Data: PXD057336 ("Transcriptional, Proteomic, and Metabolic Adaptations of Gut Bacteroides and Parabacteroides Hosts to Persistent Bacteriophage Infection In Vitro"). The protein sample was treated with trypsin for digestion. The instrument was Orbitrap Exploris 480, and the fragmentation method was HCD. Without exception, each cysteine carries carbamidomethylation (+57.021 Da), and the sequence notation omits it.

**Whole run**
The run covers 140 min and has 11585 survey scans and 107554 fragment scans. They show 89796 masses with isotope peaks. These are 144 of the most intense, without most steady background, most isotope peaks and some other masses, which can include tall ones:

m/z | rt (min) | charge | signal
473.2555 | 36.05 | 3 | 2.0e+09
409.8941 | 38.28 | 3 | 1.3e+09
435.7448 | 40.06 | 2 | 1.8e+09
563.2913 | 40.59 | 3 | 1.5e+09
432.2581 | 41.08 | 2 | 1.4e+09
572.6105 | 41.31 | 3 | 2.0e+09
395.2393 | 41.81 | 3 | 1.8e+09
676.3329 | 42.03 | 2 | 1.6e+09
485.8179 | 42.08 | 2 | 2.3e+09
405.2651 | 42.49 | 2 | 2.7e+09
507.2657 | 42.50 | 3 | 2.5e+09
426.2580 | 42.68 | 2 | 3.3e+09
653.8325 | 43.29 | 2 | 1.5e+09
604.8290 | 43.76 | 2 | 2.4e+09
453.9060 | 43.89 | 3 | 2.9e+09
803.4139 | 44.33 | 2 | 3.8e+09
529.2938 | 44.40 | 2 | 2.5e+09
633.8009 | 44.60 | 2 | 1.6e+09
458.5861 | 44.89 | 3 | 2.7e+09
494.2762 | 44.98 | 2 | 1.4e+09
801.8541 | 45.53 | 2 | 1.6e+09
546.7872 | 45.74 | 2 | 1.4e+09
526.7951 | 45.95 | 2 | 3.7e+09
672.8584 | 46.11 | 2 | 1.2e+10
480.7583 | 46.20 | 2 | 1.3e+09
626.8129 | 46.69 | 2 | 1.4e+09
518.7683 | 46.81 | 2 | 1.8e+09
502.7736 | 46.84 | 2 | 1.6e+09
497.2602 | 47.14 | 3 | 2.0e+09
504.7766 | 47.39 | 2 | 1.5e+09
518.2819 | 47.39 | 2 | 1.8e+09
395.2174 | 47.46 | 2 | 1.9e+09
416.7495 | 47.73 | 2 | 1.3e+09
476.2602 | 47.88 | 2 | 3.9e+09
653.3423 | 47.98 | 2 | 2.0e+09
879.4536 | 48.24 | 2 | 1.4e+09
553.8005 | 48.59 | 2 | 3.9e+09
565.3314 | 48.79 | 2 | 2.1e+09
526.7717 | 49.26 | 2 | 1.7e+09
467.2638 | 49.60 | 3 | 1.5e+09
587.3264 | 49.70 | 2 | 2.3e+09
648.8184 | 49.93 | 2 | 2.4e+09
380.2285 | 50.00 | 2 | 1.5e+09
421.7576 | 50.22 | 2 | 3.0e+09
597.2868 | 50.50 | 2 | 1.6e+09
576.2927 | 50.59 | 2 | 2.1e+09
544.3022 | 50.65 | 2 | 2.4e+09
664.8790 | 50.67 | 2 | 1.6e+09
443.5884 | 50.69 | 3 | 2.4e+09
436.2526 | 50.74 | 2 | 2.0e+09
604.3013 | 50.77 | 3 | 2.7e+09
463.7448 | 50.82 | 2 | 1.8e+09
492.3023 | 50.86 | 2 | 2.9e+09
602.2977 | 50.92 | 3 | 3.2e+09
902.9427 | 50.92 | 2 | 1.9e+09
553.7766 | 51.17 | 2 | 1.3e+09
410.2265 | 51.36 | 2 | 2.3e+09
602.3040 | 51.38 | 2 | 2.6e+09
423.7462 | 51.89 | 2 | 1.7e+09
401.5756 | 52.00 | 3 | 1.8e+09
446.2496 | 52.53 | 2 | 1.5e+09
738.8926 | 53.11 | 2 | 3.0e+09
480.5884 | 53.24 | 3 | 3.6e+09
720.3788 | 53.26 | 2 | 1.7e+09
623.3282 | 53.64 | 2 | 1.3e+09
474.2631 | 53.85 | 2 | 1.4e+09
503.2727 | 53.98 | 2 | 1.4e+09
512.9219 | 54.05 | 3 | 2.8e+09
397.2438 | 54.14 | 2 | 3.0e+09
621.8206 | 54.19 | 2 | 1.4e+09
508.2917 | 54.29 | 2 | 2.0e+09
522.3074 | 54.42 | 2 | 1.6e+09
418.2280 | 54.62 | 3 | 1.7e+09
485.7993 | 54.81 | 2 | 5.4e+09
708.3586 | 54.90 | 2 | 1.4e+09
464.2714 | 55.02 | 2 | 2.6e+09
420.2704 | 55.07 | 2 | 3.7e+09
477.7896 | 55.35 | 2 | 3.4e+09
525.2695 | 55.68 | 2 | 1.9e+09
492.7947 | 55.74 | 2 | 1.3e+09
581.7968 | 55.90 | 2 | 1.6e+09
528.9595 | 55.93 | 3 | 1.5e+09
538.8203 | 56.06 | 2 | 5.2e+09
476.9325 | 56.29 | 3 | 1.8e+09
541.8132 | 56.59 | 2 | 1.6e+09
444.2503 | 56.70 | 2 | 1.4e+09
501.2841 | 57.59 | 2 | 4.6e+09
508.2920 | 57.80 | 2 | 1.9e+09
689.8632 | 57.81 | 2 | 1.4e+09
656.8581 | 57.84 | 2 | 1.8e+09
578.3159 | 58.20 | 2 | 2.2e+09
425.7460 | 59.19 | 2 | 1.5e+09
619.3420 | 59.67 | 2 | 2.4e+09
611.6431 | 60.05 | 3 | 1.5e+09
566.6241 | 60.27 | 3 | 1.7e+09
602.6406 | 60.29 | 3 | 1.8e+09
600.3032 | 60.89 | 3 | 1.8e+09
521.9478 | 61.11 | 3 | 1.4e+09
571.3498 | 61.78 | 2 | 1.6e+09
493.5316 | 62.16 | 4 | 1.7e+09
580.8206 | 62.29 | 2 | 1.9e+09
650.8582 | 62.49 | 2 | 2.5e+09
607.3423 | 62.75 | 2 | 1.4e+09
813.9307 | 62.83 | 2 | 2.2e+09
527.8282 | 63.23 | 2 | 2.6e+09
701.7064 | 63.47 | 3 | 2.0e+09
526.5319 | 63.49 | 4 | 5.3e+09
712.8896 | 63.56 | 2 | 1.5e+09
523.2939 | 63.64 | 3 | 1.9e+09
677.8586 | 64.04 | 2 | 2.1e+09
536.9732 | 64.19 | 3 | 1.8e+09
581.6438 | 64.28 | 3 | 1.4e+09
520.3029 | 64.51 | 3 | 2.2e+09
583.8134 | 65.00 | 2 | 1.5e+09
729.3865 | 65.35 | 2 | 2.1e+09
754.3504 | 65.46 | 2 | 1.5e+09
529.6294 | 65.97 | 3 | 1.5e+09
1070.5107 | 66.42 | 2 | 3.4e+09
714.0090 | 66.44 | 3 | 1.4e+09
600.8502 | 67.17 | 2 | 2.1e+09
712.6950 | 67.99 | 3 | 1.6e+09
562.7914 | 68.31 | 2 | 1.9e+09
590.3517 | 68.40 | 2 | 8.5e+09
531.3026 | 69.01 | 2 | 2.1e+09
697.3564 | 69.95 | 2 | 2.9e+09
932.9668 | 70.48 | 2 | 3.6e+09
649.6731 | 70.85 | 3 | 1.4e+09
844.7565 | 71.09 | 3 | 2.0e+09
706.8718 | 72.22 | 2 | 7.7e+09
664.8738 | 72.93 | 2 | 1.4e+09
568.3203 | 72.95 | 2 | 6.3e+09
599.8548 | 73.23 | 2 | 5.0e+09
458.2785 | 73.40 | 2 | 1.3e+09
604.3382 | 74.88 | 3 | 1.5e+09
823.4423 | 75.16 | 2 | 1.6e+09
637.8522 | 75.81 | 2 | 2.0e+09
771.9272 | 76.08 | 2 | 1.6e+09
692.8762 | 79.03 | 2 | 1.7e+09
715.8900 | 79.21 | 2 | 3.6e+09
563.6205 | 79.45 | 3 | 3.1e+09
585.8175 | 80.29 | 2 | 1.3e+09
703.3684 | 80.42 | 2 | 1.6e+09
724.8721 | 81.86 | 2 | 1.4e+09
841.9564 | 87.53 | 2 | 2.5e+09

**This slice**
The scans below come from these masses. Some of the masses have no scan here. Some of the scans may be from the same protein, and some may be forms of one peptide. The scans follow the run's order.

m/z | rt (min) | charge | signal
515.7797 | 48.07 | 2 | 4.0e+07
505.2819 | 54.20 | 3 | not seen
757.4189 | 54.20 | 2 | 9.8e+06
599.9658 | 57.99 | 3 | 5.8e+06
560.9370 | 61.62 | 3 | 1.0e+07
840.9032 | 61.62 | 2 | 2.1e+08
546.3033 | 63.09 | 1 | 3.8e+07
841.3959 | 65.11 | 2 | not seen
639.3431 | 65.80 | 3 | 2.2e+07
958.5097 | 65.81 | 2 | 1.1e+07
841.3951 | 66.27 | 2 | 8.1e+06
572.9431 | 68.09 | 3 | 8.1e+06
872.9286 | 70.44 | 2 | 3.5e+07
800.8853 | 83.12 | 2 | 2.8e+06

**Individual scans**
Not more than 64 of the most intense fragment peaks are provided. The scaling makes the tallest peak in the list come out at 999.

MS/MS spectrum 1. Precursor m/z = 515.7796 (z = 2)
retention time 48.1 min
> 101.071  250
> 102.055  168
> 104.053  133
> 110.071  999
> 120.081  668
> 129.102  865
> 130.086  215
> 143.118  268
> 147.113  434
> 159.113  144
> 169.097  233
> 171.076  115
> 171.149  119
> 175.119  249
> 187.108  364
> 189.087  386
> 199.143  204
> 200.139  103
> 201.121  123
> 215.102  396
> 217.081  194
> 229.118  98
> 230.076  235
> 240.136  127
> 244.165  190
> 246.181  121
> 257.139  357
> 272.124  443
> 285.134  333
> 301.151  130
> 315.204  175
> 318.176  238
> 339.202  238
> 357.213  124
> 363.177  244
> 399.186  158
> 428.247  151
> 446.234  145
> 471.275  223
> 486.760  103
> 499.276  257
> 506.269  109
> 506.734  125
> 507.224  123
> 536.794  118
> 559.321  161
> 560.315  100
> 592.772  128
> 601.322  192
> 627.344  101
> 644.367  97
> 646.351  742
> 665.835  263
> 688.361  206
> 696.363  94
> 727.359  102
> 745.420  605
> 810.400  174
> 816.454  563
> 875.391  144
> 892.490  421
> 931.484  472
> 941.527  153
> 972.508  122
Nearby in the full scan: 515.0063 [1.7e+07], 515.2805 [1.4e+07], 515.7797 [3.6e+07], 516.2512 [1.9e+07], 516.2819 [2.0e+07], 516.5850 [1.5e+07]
Match: VDGLSLQNGK
Confidence: secure, 99%
From: Uncharacterized protein (DWZ95_11715, A0A3E4KTU7, Bacteroides intestinalis)
Identified fragments:
| m/z | ion |
|---|---|
| 129.102 | y1-H2O |
| 646.351 | y6 |
| 816.454 | y8 |
| 931.484 | y9 |
| 272.124 | b3 |
| 147.113 | y1 |
| 215.102 | b2 |
| 187.108 | a2 |
| 101.071 | immonium Q |
| 318.176 | y3 |
| 130.086 | y1-NH3 |
| 810.400 | b8-NH3 |
| 559.321 | y5 |
| 446.234 | y4 |
| 301.151 | y3-NH3 |
Another precursor seems to contribute: KVEAAQFVATHDGEVCPAK/4 at m/z 515.01, with y3 315.204, b3 357.213, b4 428.247, b6 627.344, y8 875.391

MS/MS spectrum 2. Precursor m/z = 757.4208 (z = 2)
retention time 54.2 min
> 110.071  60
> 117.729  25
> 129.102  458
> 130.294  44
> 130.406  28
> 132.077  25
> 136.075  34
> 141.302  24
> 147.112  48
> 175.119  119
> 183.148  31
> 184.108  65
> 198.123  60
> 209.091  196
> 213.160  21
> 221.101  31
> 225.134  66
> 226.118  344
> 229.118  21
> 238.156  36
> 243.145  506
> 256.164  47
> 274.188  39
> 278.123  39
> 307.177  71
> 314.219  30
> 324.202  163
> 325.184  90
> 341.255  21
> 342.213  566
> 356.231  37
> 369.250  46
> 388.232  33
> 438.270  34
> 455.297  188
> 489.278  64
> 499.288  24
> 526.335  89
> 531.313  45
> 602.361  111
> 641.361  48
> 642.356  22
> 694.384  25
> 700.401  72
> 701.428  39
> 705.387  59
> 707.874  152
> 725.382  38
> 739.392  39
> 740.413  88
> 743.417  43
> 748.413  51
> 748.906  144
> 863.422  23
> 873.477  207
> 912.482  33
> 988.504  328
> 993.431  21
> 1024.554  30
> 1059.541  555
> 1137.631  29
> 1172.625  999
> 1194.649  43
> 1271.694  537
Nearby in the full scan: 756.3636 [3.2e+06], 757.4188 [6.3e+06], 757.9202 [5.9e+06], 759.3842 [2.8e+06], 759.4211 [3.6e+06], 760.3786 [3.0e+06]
Match: NKVLADDGVLTNVR
Confidence: secure, 99%
From: Uncharacterized protein (DWZ95_11715, A0A3E4KTU7, Bacteroides intestinalis)
Identified fragments:
| m/z | ion |
|---|---|
| 1172.625 | y11 |
| 342.213 | b3 |
| 1059.541 | y10 |
| 1271.694 | y12 |
| 243.145 | b2 |
| 226.118 | b2-NH3 |
| 988.504 | y9 |
| 873.477 | y8 |
| 455.297 | b4 |
| 324.202 | b3-H2O |
| 748.906 | p-NH3 2+ |
| 175.119 | y1 |
| 602.361 | y5 |
| 325.184 | b3-NH3 |
| 526.335 | b5 |
| 700.401 | y13 2+ |
| 225.134 | b2-H2O |
| 489.278 | y4 |
| 748.413 | p-H2O 2+ |
| 641.361 | b6 |
| 701.428 | y6 |
| 274.188 | y2 |
| 438.270 | b4-NH3 |
| 912.482 | b9 |
| 388.232 | y3 |
| 314.219 | a3 |
| 341.255 | KVL internal |
| 213.160 | VL internal |

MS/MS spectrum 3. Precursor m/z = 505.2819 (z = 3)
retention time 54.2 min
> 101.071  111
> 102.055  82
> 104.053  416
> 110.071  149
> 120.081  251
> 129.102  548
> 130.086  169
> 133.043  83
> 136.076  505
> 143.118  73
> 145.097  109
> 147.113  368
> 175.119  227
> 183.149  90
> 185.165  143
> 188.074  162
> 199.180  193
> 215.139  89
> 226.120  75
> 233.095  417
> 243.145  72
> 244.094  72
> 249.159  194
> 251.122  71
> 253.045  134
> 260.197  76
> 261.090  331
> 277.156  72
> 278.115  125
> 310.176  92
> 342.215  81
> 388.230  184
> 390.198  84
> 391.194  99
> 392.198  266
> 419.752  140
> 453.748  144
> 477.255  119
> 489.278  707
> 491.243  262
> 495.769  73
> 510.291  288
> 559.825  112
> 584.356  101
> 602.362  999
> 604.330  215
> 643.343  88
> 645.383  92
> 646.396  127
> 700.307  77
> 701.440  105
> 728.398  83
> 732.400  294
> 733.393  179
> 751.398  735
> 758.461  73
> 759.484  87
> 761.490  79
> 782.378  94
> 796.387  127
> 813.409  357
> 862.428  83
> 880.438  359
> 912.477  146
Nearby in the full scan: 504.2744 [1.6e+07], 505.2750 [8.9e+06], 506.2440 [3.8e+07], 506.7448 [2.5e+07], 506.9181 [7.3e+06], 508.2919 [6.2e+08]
The same neutral mass as scan 2, in a different charge state and at about the same time. Recurring here: that scan's b2, b3, b9, y1, y3, y4 and y5.
Match: NKVLADDGVLTNVR
Confidence: secure, 99%
From: Uncharacterized protein (DWZ95_11715, A0A3E4KTU7, Bacteroides intestinalis)
Identified fragments:
| m/z | ion |
|---|---|
| 602.362 | y5 |
| 489.278 | y4 |
| 813.409 | b8 |
| 175.119 | y1 |
| 388.230 | y3 |
| 912.477 | b9 |
| 796.387 | b8-NH3 |
| 584.356 | y5-H2O |
| 342.215 | b3 |
| 226.120 | b2-NH3 |
| 243.145 | b2 |
Another precursor seems to contribute: MEFLTNEK/2 at m/z 506.24, with y1 147.113, b2 261.090, y3 390.198, y4 491.243, y5 604.330, y6 751.398, y7 880.438

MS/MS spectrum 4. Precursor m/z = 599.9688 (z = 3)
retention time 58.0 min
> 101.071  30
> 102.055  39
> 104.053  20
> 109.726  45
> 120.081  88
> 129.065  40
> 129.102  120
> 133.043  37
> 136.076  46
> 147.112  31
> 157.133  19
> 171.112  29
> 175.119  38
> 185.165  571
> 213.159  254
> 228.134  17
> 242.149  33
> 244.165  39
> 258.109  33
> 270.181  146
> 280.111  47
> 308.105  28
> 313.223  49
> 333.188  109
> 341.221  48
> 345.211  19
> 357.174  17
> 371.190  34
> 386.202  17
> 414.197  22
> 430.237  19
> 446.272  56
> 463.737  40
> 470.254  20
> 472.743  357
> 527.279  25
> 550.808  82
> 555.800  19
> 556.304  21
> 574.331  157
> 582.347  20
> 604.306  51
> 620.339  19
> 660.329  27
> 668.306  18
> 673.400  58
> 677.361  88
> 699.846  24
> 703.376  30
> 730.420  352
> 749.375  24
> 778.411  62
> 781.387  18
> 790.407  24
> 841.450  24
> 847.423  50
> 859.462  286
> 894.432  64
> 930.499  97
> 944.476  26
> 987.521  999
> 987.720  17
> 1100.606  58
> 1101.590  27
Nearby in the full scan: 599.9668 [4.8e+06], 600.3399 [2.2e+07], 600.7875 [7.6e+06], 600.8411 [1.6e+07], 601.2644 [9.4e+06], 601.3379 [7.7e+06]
Match: VKELFCNETGFQTPK
Confidence: probable, 90%
From: NADH pyrophosphatase (nudC_3, A0A6N2XJ60, Bacteroides intestinalis)
Identified fragments:
| m/z | ion |
|---|---|
| 129.102 | y1-H2O |
| 120.081 | immonium F |
| 677.361 | y6 |
| 778.411 | y7 |
| 244.165 | y2 |
| 102.055 | immonium E |
| 133.043 | immonium C(cam) |
| 147.112 | y1 |
| 101.071 | immonium Q |
| 660.329 | y6-NH3 |
| 620.339 | y5 |
| 345.211 | y3 |
| 228.134 | y4-H2O 2+ |
Another precursor seems to contribute: VLGAEGVQIGTR/2 at m/z 600.34, with y1 175.119, b2 213.159, b3 270.181, y3 333.188, y4 446.272, b6 527.279, y5 574.331, y6 673.400, y7 730.420, y8 859.462, y9 930.499, y10 987.521, y11 1100.606

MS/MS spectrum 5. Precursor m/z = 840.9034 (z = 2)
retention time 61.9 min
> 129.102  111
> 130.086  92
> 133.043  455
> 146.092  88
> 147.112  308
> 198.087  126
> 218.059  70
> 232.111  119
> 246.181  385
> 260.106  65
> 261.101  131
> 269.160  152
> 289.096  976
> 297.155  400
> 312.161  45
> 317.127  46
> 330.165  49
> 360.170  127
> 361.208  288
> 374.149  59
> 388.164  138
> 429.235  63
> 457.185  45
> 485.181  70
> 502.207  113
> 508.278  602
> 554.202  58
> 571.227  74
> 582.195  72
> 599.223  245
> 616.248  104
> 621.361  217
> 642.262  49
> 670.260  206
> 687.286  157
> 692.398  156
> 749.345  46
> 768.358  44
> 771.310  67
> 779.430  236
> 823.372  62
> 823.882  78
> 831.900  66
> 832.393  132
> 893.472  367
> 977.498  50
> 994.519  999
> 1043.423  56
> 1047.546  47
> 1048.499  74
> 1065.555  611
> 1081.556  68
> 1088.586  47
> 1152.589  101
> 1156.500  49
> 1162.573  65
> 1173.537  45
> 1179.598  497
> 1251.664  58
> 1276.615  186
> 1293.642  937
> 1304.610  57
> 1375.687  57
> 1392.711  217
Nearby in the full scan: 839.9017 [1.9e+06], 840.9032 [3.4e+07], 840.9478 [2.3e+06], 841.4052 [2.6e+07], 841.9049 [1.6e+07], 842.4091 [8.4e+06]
Match: AGCVNNATNSAIFDVK
Confidence: secure, 99%
From: Uncharacterized protein (DWZ95_11715, A0A3E4KTU7, Bacteroides intestinalis)
Identified fragments:
| m/z | ion |
|---|---|
| 994.519 | y9 |
| 289.096 | b3 |
| 1293.642 | y12 |
| 1065.555 | y10 |
| 508.278 | y4 |
| 1179.598 | y11 |
| 133.043 | immonium C(cam) |
| 246.181 | y2 |
| 893.472 | y8 |
| 147.112 | y1 |
| 361.208 | y3 |
| 599.223 | b6-NH3 |
| 779.430 | y7 |
| 621.361 | y5 |
| 1392.711 | y13 |
| 670.260 | b7-NH3 |
| 1276.615 | y12-NH3 |
| 687.286 | b7 |
| 692.398 | y6 |
| 388.164 | b4 |
| 832.393 | p-NH3 2+ |
| 261.101 | a3 |
| 360.170 | a4 |
| 232.111 | CV-CO internal |
| 502.207 | b5 |
| 129.102 | y1-H2O |
| 616.248 | b6 |
| 130.086 | y1-NH3 |
| 485.181 | b5-NH3 |
| 218.059 | GC internal |
| 771.310 | b8-NH3 |
| 831.900 | p-H2O 2+ |
| 260.106 | CV internal |
| 1162.573 | y11-NH3 |
| 374.149 | CVN internal |
| 1375.687 | y13-NH3 |
| 1043.423 | b11-NH3 |
| 977.498 | y9-NH3 |
| 1156.500 | b12-NH3 |
| 1047.546 | y10-H2O |
| 317.127 | GCV internal |
| 1173.537 | b12 |
| 768.358 | y14-NH3 2+ |

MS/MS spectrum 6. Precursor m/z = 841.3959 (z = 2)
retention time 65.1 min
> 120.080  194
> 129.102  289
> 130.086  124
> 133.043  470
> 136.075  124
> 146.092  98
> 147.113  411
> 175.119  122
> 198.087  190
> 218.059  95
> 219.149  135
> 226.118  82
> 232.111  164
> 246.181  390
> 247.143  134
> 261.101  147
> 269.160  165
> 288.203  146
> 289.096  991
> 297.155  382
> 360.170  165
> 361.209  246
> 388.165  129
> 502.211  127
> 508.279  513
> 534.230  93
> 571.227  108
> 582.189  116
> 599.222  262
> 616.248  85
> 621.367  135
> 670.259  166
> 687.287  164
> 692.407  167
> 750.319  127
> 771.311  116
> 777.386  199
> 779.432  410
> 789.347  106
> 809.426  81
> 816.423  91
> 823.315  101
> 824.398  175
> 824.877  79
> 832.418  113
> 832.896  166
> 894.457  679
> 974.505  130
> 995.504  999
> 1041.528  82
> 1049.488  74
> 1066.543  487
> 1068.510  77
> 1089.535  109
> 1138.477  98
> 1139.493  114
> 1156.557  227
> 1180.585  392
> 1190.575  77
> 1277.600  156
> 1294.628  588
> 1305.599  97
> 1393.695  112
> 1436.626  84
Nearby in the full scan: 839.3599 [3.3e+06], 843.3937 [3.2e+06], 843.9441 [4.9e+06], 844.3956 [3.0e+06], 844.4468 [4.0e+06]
Against scan 5, this peptide measures about 0.98 Da heavier. Recurring here: scan 5's b7, y1, y2, y3, y4, y5, y6 and y7. Moved by the same mass: scan 5's y8 to 894.457, y9 to 995.504, y10 to 1066.543, y11 to 1180.585, y12 to 1294.628.
Match: AGCVNNATN[Deamidated]SAIFDVK
Confidence: secure, 99%
From: Uncharacterized protein (DWZ95_11715, A0A3E4KTU7, Bacteroides intestinalis)
Identified fragments:
| m/z | ion |
|---|---|
| 995.504 | y9 |
| 289.096 | b3 |
| 894.457 | y8 |
| 1294.628 | y12 |
| 508.279 | y4 |
| 1066.543 | y10 |
| 133.043 | immonium C(cam) |
| 147.113 | y1 |
| 779.432 | y7 |
| 1180.585 | y11 |
| 246.181 | y2 |
| 129.102 | y1-H2O |
| 599.222 | b6-NH3 |
| 361.209 | y3 |
| 120.080 | immonium F |
| 692.407 | y6 |
| 670.259 | b7-NH3 |
| 360.170 | a4 |
| 687.287 | b7 |
| 1277.600 | y12-NH3 |
| 261.101 | a3 |
| 621.367 | y5 |
| 388.165 | b4 |
| 502.211 | b5 |
| 130.086 | y1-NH3 |
| 771.311 | b8-NH3 |
| 1393.695 | y13 |
| 218.059 | GC internal |
| 616.248 | b6 |
| 1436.626 | b14 |

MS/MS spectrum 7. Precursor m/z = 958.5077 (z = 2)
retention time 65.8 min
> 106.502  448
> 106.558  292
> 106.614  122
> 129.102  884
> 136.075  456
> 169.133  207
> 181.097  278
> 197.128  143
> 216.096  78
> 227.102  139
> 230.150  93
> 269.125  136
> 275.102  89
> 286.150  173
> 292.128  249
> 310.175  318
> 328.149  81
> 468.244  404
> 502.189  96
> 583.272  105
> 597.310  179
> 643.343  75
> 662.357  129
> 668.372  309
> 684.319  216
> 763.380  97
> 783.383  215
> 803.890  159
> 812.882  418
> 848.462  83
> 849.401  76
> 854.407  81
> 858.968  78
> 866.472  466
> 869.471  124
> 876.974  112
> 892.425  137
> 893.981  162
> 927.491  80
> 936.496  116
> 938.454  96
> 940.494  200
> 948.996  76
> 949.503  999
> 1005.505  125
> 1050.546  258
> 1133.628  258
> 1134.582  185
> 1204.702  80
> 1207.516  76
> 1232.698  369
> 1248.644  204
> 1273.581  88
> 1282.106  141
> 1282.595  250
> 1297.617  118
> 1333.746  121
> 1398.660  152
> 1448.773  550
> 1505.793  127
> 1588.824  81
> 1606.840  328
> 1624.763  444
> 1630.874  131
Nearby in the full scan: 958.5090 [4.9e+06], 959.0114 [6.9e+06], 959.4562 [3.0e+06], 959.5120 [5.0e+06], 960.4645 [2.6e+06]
Match: ERPATLPTPGIVTDGTKY
Confidence: secure, 99%
From: Uncharacterized protein (DWZ95_11715, A0A3E4KTU7, Bacteroides intestinalis)
Identified fragments:
| m/z | ion |
|---|---|
| 949.503 | p-H2O 2+ |
| 1448.773 | b14 |
| 866.472 | b8 |
| 136.075 | immonium Y |
| 468.244 | y4 |
| 1232.698 | b12 |
| 1606.840 | b16 |
| 310.175 | y2 |
| 668.372 | b6 |
| 1050.546 | y10 |
| 1133.628 | b11 |
| 684.319 | y6 |
| 783.383 | y7 |
| 1248.644 | y12 |
| 286.150 | b2 |
| 893.981 | y17 2+ |
| 269.125 | b2-NH3 |
| 1630.874 | y16 |
| 1505.793 | b15 |
| 1333.746 | b13 |
| 583.272 | y5 |
| 230.150 | TK internal |
| 848.462 | b8-H2O |
| 1588.824 | b16-H2O |
| 1204.702 | a12 |
| 858.968 | b17-H2O 2+ |

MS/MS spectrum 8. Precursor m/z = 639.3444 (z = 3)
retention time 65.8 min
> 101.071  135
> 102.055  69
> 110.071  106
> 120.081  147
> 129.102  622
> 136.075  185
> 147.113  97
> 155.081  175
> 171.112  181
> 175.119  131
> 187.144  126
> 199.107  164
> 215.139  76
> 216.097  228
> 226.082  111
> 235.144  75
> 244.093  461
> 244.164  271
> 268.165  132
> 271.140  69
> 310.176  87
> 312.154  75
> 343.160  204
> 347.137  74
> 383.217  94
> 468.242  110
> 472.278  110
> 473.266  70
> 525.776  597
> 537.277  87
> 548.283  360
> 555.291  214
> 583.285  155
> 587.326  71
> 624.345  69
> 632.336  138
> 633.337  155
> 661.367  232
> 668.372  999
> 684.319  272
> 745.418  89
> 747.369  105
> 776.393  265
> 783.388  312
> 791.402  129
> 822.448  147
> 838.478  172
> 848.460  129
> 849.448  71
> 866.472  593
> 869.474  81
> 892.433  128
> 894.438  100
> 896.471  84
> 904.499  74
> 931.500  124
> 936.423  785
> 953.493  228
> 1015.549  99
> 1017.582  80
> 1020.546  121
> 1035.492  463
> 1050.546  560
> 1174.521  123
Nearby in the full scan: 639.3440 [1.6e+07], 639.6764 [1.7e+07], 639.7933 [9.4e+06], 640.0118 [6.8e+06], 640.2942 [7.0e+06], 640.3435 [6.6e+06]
Same neutral mass as scan 7, in a different charge state and at about the same time. The peaks in common include that scan's b6, b8, y2, y4, y6, y7 and y10.
Match: ERPATLPTPGIVTDGTKY
Confidence: secure, 99%
From: Uncharacterized protein (DWZ95_11715, A0A3E4KTU7, Bacteroides intestinalis)
Identified fragments:
| m/z | ion |
|---|---|
| 668.372 | b6 |
| 525.776 | y10 2+ |
| 866.472 | b8 |
| 1050.546 | y10 |
| 783.388 | y7 |
| 684.319 | y6 |
| 953.493 | y9 |
| 555.291 | b5 |
| 136.075 | immonium Y |
| 838.478 | a8 |
| 633.337 | p-H2O 3+ |
| 268.165 | PGI internal |
| 848.460 | b8-H2O |
| 1020.546 | b10 |
| 468.242 | y4 |
| 383.217 | b7 2+ |
| 310.176 | y2 |
| 537.277 | b5-H2O |
| 896.471 | y8 |
| 849.448 | b8-NH3 |
| 473.266 | b9-H2O 2+ |
| 102.055 | a1 |
Another precursor seems to contribute: NEVCDLPFER/2 at m/z 639.79, with y1 175.119, b2 244.093, b3 343.160, y4 548.283, y5 661.367, y6 776.393, y7 936.423, y8 1035.492

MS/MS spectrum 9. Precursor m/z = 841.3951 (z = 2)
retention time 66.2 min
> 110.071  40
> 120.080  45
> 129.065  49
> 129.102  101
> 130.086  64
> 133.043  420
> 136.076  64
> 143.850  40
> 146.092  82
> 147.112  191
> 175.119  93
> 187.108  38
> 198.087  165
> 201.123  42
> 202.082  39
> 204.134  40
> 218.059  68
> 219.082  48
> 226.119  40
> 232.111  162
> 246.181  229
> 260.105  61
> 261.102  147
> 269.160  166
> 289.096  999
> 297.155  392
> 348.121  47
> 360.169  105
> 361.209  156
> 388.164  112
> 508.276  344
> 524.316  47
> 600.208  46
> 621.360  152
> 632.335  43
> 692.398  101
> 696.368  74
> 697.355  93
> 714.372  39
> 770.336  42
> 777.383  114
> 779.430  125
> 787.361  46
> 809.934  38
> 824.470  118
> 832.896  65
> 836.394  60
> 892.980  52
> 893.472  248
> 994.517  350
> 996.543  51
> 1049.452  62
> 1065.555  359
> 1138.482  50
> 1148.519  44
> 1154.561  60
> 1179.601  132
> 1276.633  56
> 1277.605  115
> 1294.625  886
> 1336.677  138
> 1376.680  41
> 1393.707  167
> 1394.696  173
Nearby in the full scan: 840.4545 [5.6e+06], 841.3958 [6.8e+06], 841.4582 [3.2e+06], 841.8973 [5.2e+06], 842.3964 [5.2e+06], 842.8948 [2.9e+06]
Same precursor as scan 6. A modification may sit on another residue here, which would move the fragments between the two sites. The peaks in common include scan 6's y2, y3, y4, y5, y6, y7, y12 and y13.
Match: AGCVN[Deamidated]NATNSAIFDVK
Confidence: probable, 95%
From: Uncharacterized protein (DWZ95_11715, A0A3E4KTU7, Bacteroides intestinalis)
Identified fragments:
| m/z | ion |
|---|---|
| 289.096 | b3 |
| 1294.625 | y12 |
| 133.043 | immonium C(cam) |
| 1065.555 | y10 |
| 994.517 | y9 |
| 508.276 | y4 |
| 893.472 | y8 |
| 246.181 | y2 |
| 147.112 | y1 |
| 1393.707 | y13 |
| 232.111 | CV-CO internal |
| 361.209 | y3 |
| 621.360 | y5 |
| 261.102 | a3 |
| 1179.601 | y11 |
| 779.430 | y7 |
| 1277.605 | y12-NH3 |
| 388.164 | b4 |
| 360.169 | a4 |
| 692.398 | y6 |
| 129.102 | y1-H2O |
| 697.355 | y13 2+ |
| 218.059 | GC internal |
| 130.086 | y1-NH3 |
| 260.105 | CV internal |
| 129.065 | b2 |
| 600.208 | b6-NH3 |
| 120.080 | immonium F |
| 1376.680 | y13-NH3 |
| 202.082 | NS internal |

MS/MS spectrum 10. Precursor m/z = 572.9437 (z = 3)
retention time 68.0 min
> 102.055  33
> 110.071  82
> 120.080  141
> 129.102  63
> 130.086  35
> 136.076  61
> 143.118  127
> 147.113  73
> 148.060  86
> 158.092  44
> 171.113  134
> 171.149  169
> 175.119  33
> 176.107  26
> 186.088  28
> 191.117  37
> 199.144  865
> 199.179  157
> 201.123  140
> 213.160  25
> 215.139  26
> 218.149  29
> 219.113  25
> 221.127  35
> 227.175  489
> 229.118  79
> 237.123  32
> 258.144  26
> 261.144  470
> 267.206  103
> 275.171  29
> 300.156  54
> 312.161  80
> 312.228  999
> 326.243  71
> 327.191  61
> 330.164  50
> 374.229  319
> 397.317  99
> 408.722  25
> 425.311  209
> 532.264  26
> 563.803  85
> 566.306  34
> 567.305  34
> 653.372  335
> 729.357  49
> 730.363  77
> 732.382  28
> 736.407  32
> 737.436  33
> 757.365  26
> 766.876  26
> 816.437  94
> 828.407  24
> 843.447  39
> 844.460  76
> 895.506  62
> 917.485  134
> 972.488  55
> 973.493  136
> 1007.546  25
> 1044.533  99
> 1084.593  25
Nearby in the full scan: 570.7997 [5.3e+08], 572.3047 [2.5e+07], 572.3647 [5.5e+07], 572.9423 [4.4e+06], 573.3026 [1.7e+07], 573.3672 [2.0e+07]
Match: no peptide assigned

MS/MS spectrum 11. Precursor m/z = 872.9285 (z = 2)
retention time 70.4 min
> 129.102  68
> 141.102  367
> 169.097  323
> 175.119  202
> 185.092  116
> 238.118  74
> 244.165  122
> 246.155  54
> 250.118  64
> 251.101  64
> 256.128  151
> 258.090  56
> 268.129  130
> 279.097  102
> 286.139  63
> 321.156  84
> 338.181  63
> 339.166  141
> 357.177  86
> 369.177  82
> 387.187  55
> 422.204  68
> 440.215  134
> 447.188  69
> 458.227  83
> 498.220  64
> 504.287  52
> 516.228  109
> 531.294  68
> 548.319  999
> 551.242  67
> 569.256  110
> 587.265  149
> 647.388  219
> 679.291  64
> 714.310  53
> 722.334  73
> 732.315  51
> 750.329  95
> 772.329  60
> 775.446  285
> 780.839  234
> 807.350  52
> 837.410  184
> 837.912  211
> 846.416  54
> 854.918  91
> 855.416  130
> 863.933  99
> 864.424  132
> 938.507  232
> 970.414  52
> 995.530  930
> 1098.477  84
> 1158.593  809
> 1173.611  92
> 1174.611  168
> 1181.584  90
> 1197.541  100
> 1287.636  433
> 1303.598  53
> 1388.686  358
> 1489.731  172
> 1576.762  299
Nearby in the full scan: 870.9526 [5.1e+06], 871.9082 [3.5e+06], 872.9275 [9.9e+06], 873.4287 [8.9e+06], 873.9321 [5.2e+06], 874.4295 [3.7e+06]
Match: APSTTEYGYQVPLYR
Confidence: secure, 99%
From: Uncharacterized protein (DWZ95_11715, A0A3E4KTU7, Bacteroides intestinalis)
Identified fragments:
| m/z | ion |
|---|---|
| 548.319 | y4 |
| 995.530 | y8 |
| 1158.593 | y9 |
| 1287.636 | y10 |
| 141.102 | a2 |
| 1388.686 | y11 |
| 169.097 | b2 |
| 1576.762 | y13 |
| 775.446 | y6 |
| 938.507 | y7 |
| 647.388 | y5 |
| 837.912 | y14 2+ isotope |
| 175.119 | y1 |
| 837.410 | y14 2+ |
| 1489.731 | y12 |
| 256.128 | b3 |
| 587.265 | b6 |
| 339.166 | b4-H2O |
| 440.215 | b5-H2O |
| 864.424 | p-NH3 2+ |
| 268.129 | PST-H2O internal |
| 185.092 | PS internal |
| 569.256 | b6-H2O |
| 516.228 | PSTTE internal |
| 1197.541 | b11 |
| 863.933 | p-H2O 2+ |
| 750.329 | b7 |
| 357.177 | b4 |
| 321.156 | y2-NH3 |
| 1098.477 | b10 |
| 458.227 | b5 |
| 238.118 | b3-H2O |
| 722.334 | a7 |
| 531.294 | y4-NH3 |
| 679.291 | PSTTEY internal |
| 338.181 | y2 |
| 286.139 | PST internal |
| 387.187 | PSTT internal |
| 807.350 | b8 |
| 970.414 | b9 |
| 732.315 | b7-H2O |

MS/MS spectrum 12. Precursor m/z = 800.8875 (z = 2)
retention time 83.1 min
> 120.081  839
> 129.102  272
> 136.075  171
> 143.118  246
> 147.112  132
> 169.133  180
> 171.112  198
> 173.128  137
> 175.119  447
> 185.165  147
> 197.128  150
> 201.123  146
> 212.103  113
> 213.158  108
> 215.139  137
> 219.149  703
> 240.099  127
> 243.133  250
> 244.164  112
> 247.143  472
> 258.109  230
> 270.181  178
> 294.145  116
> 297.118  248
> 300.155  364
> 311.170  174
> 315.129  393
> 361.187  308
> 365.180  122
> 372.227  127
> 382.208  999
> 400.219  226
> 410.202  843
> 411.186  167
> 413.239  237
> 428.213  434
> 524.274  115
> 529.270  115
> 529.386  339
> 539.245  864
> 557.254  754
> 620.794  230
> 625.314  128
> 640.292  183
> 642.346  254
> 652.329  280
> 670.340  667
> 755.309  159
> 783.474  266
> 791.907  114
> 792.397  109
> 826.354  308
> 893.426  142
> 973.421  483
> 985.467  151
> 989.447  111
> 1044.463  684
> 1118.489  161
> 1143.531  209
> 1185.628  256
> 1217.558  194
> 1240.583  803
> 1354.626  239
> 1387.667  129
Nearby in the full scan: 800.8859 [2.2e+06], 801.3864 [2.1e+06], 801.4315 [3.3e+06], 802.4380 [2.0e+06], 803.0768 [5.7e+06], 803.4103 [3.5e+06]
Match: FVNPVAFADYTNDK
Confidence: secure, 98%
From: Uncharacterized protein (DWZ95_11715, A0A3E4KTU7, Bacteroides intestinalis)
Identified fragments:
| m/z | ion |
|---|---|
| 382.208 | NPVA internal |
| 120.081 | immonium F |
| 1240.583 | y11 |
| 219.149 | a2 |
| 1044.463 | y9 |
| 973.421 | y8 |
| 247.143 | b2 |
| 361.187 | b3 |
| 826.354 | y7 |
| 129.102 | y1-H2O |
| 1354.626 | y12 |
| 620.794 | y11 2+ |
| 1143.531 | y10 |
| 640.292 | y5 |
| 311.170 | VNP internal |
| 136.075 | immonium Y |
| 147.112 | y1 |

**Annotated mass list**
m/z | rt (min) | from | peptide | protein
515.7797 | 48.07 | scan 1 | VDGLSLQNGK | Uncharacterized protein (A0A3E4KTU7)
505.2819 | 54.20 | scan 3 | NKVLADDGVLTNVR | Uncharacterized protein (A0A3E4KTU7)
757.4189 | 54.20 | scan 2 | NKVLADDGVLTNVR | Uncharacterized protein (A0A3E4KTU7)
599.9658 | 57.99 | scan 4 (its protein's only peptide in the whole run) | VKELFCNETGFQTPK | NADH pyrophosphatase (A0A6N2XJ60) (rests on one peptide)
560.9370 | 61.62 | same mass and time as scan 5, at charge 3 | AGCVNNATNSAIFDVK | Uncharacterized protein (A0A3E4KTU7)
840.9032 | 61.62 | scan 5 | AGCVNNATNSAIFDVK | Uncharacterized protein (A0A3E4KTU7)
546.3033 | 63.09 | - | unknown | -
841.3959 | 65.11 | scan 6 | AGCVNNATN[Deamidated]SAIFDVK | Uncharacterized protein (A0A3E4KTU7)
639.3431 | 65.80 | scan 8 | ERPATLPTPGIVTDGTKY | Uncharacterized protein (A0A3E4KTU7)
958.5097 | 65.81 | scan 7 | ERPATLPTPGIVTDGTKY | Uncharacterized protein (A0A3E4KTU7)
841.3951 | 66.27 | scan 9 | AGCVN[Deamidated]NATNSAIFDVK | Uncharacterized protein (A0A3E4KTU7)
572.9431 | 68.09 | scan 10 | unknown | -
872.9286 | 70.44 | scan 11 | APSTTEYGYQVPLYR | Uncharacterized protein (A0A3E4KTU7)
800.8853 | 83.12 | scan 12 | FVNPVAFADYTNDK | Uncharacterized protein (A0A3E4KTU7)

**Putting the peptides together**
- Scans 1, 2, 3, 5, 6, 7, 8, 9, 11 and 12: 6 peptides of Uncharacterized protein (DWZ95_11715, A0A3E4KTU7, Bacteroides intestinalis). These scans cover residues 872-901, 908-922, 978-1001 and 1055-1072 of its 1072 residues.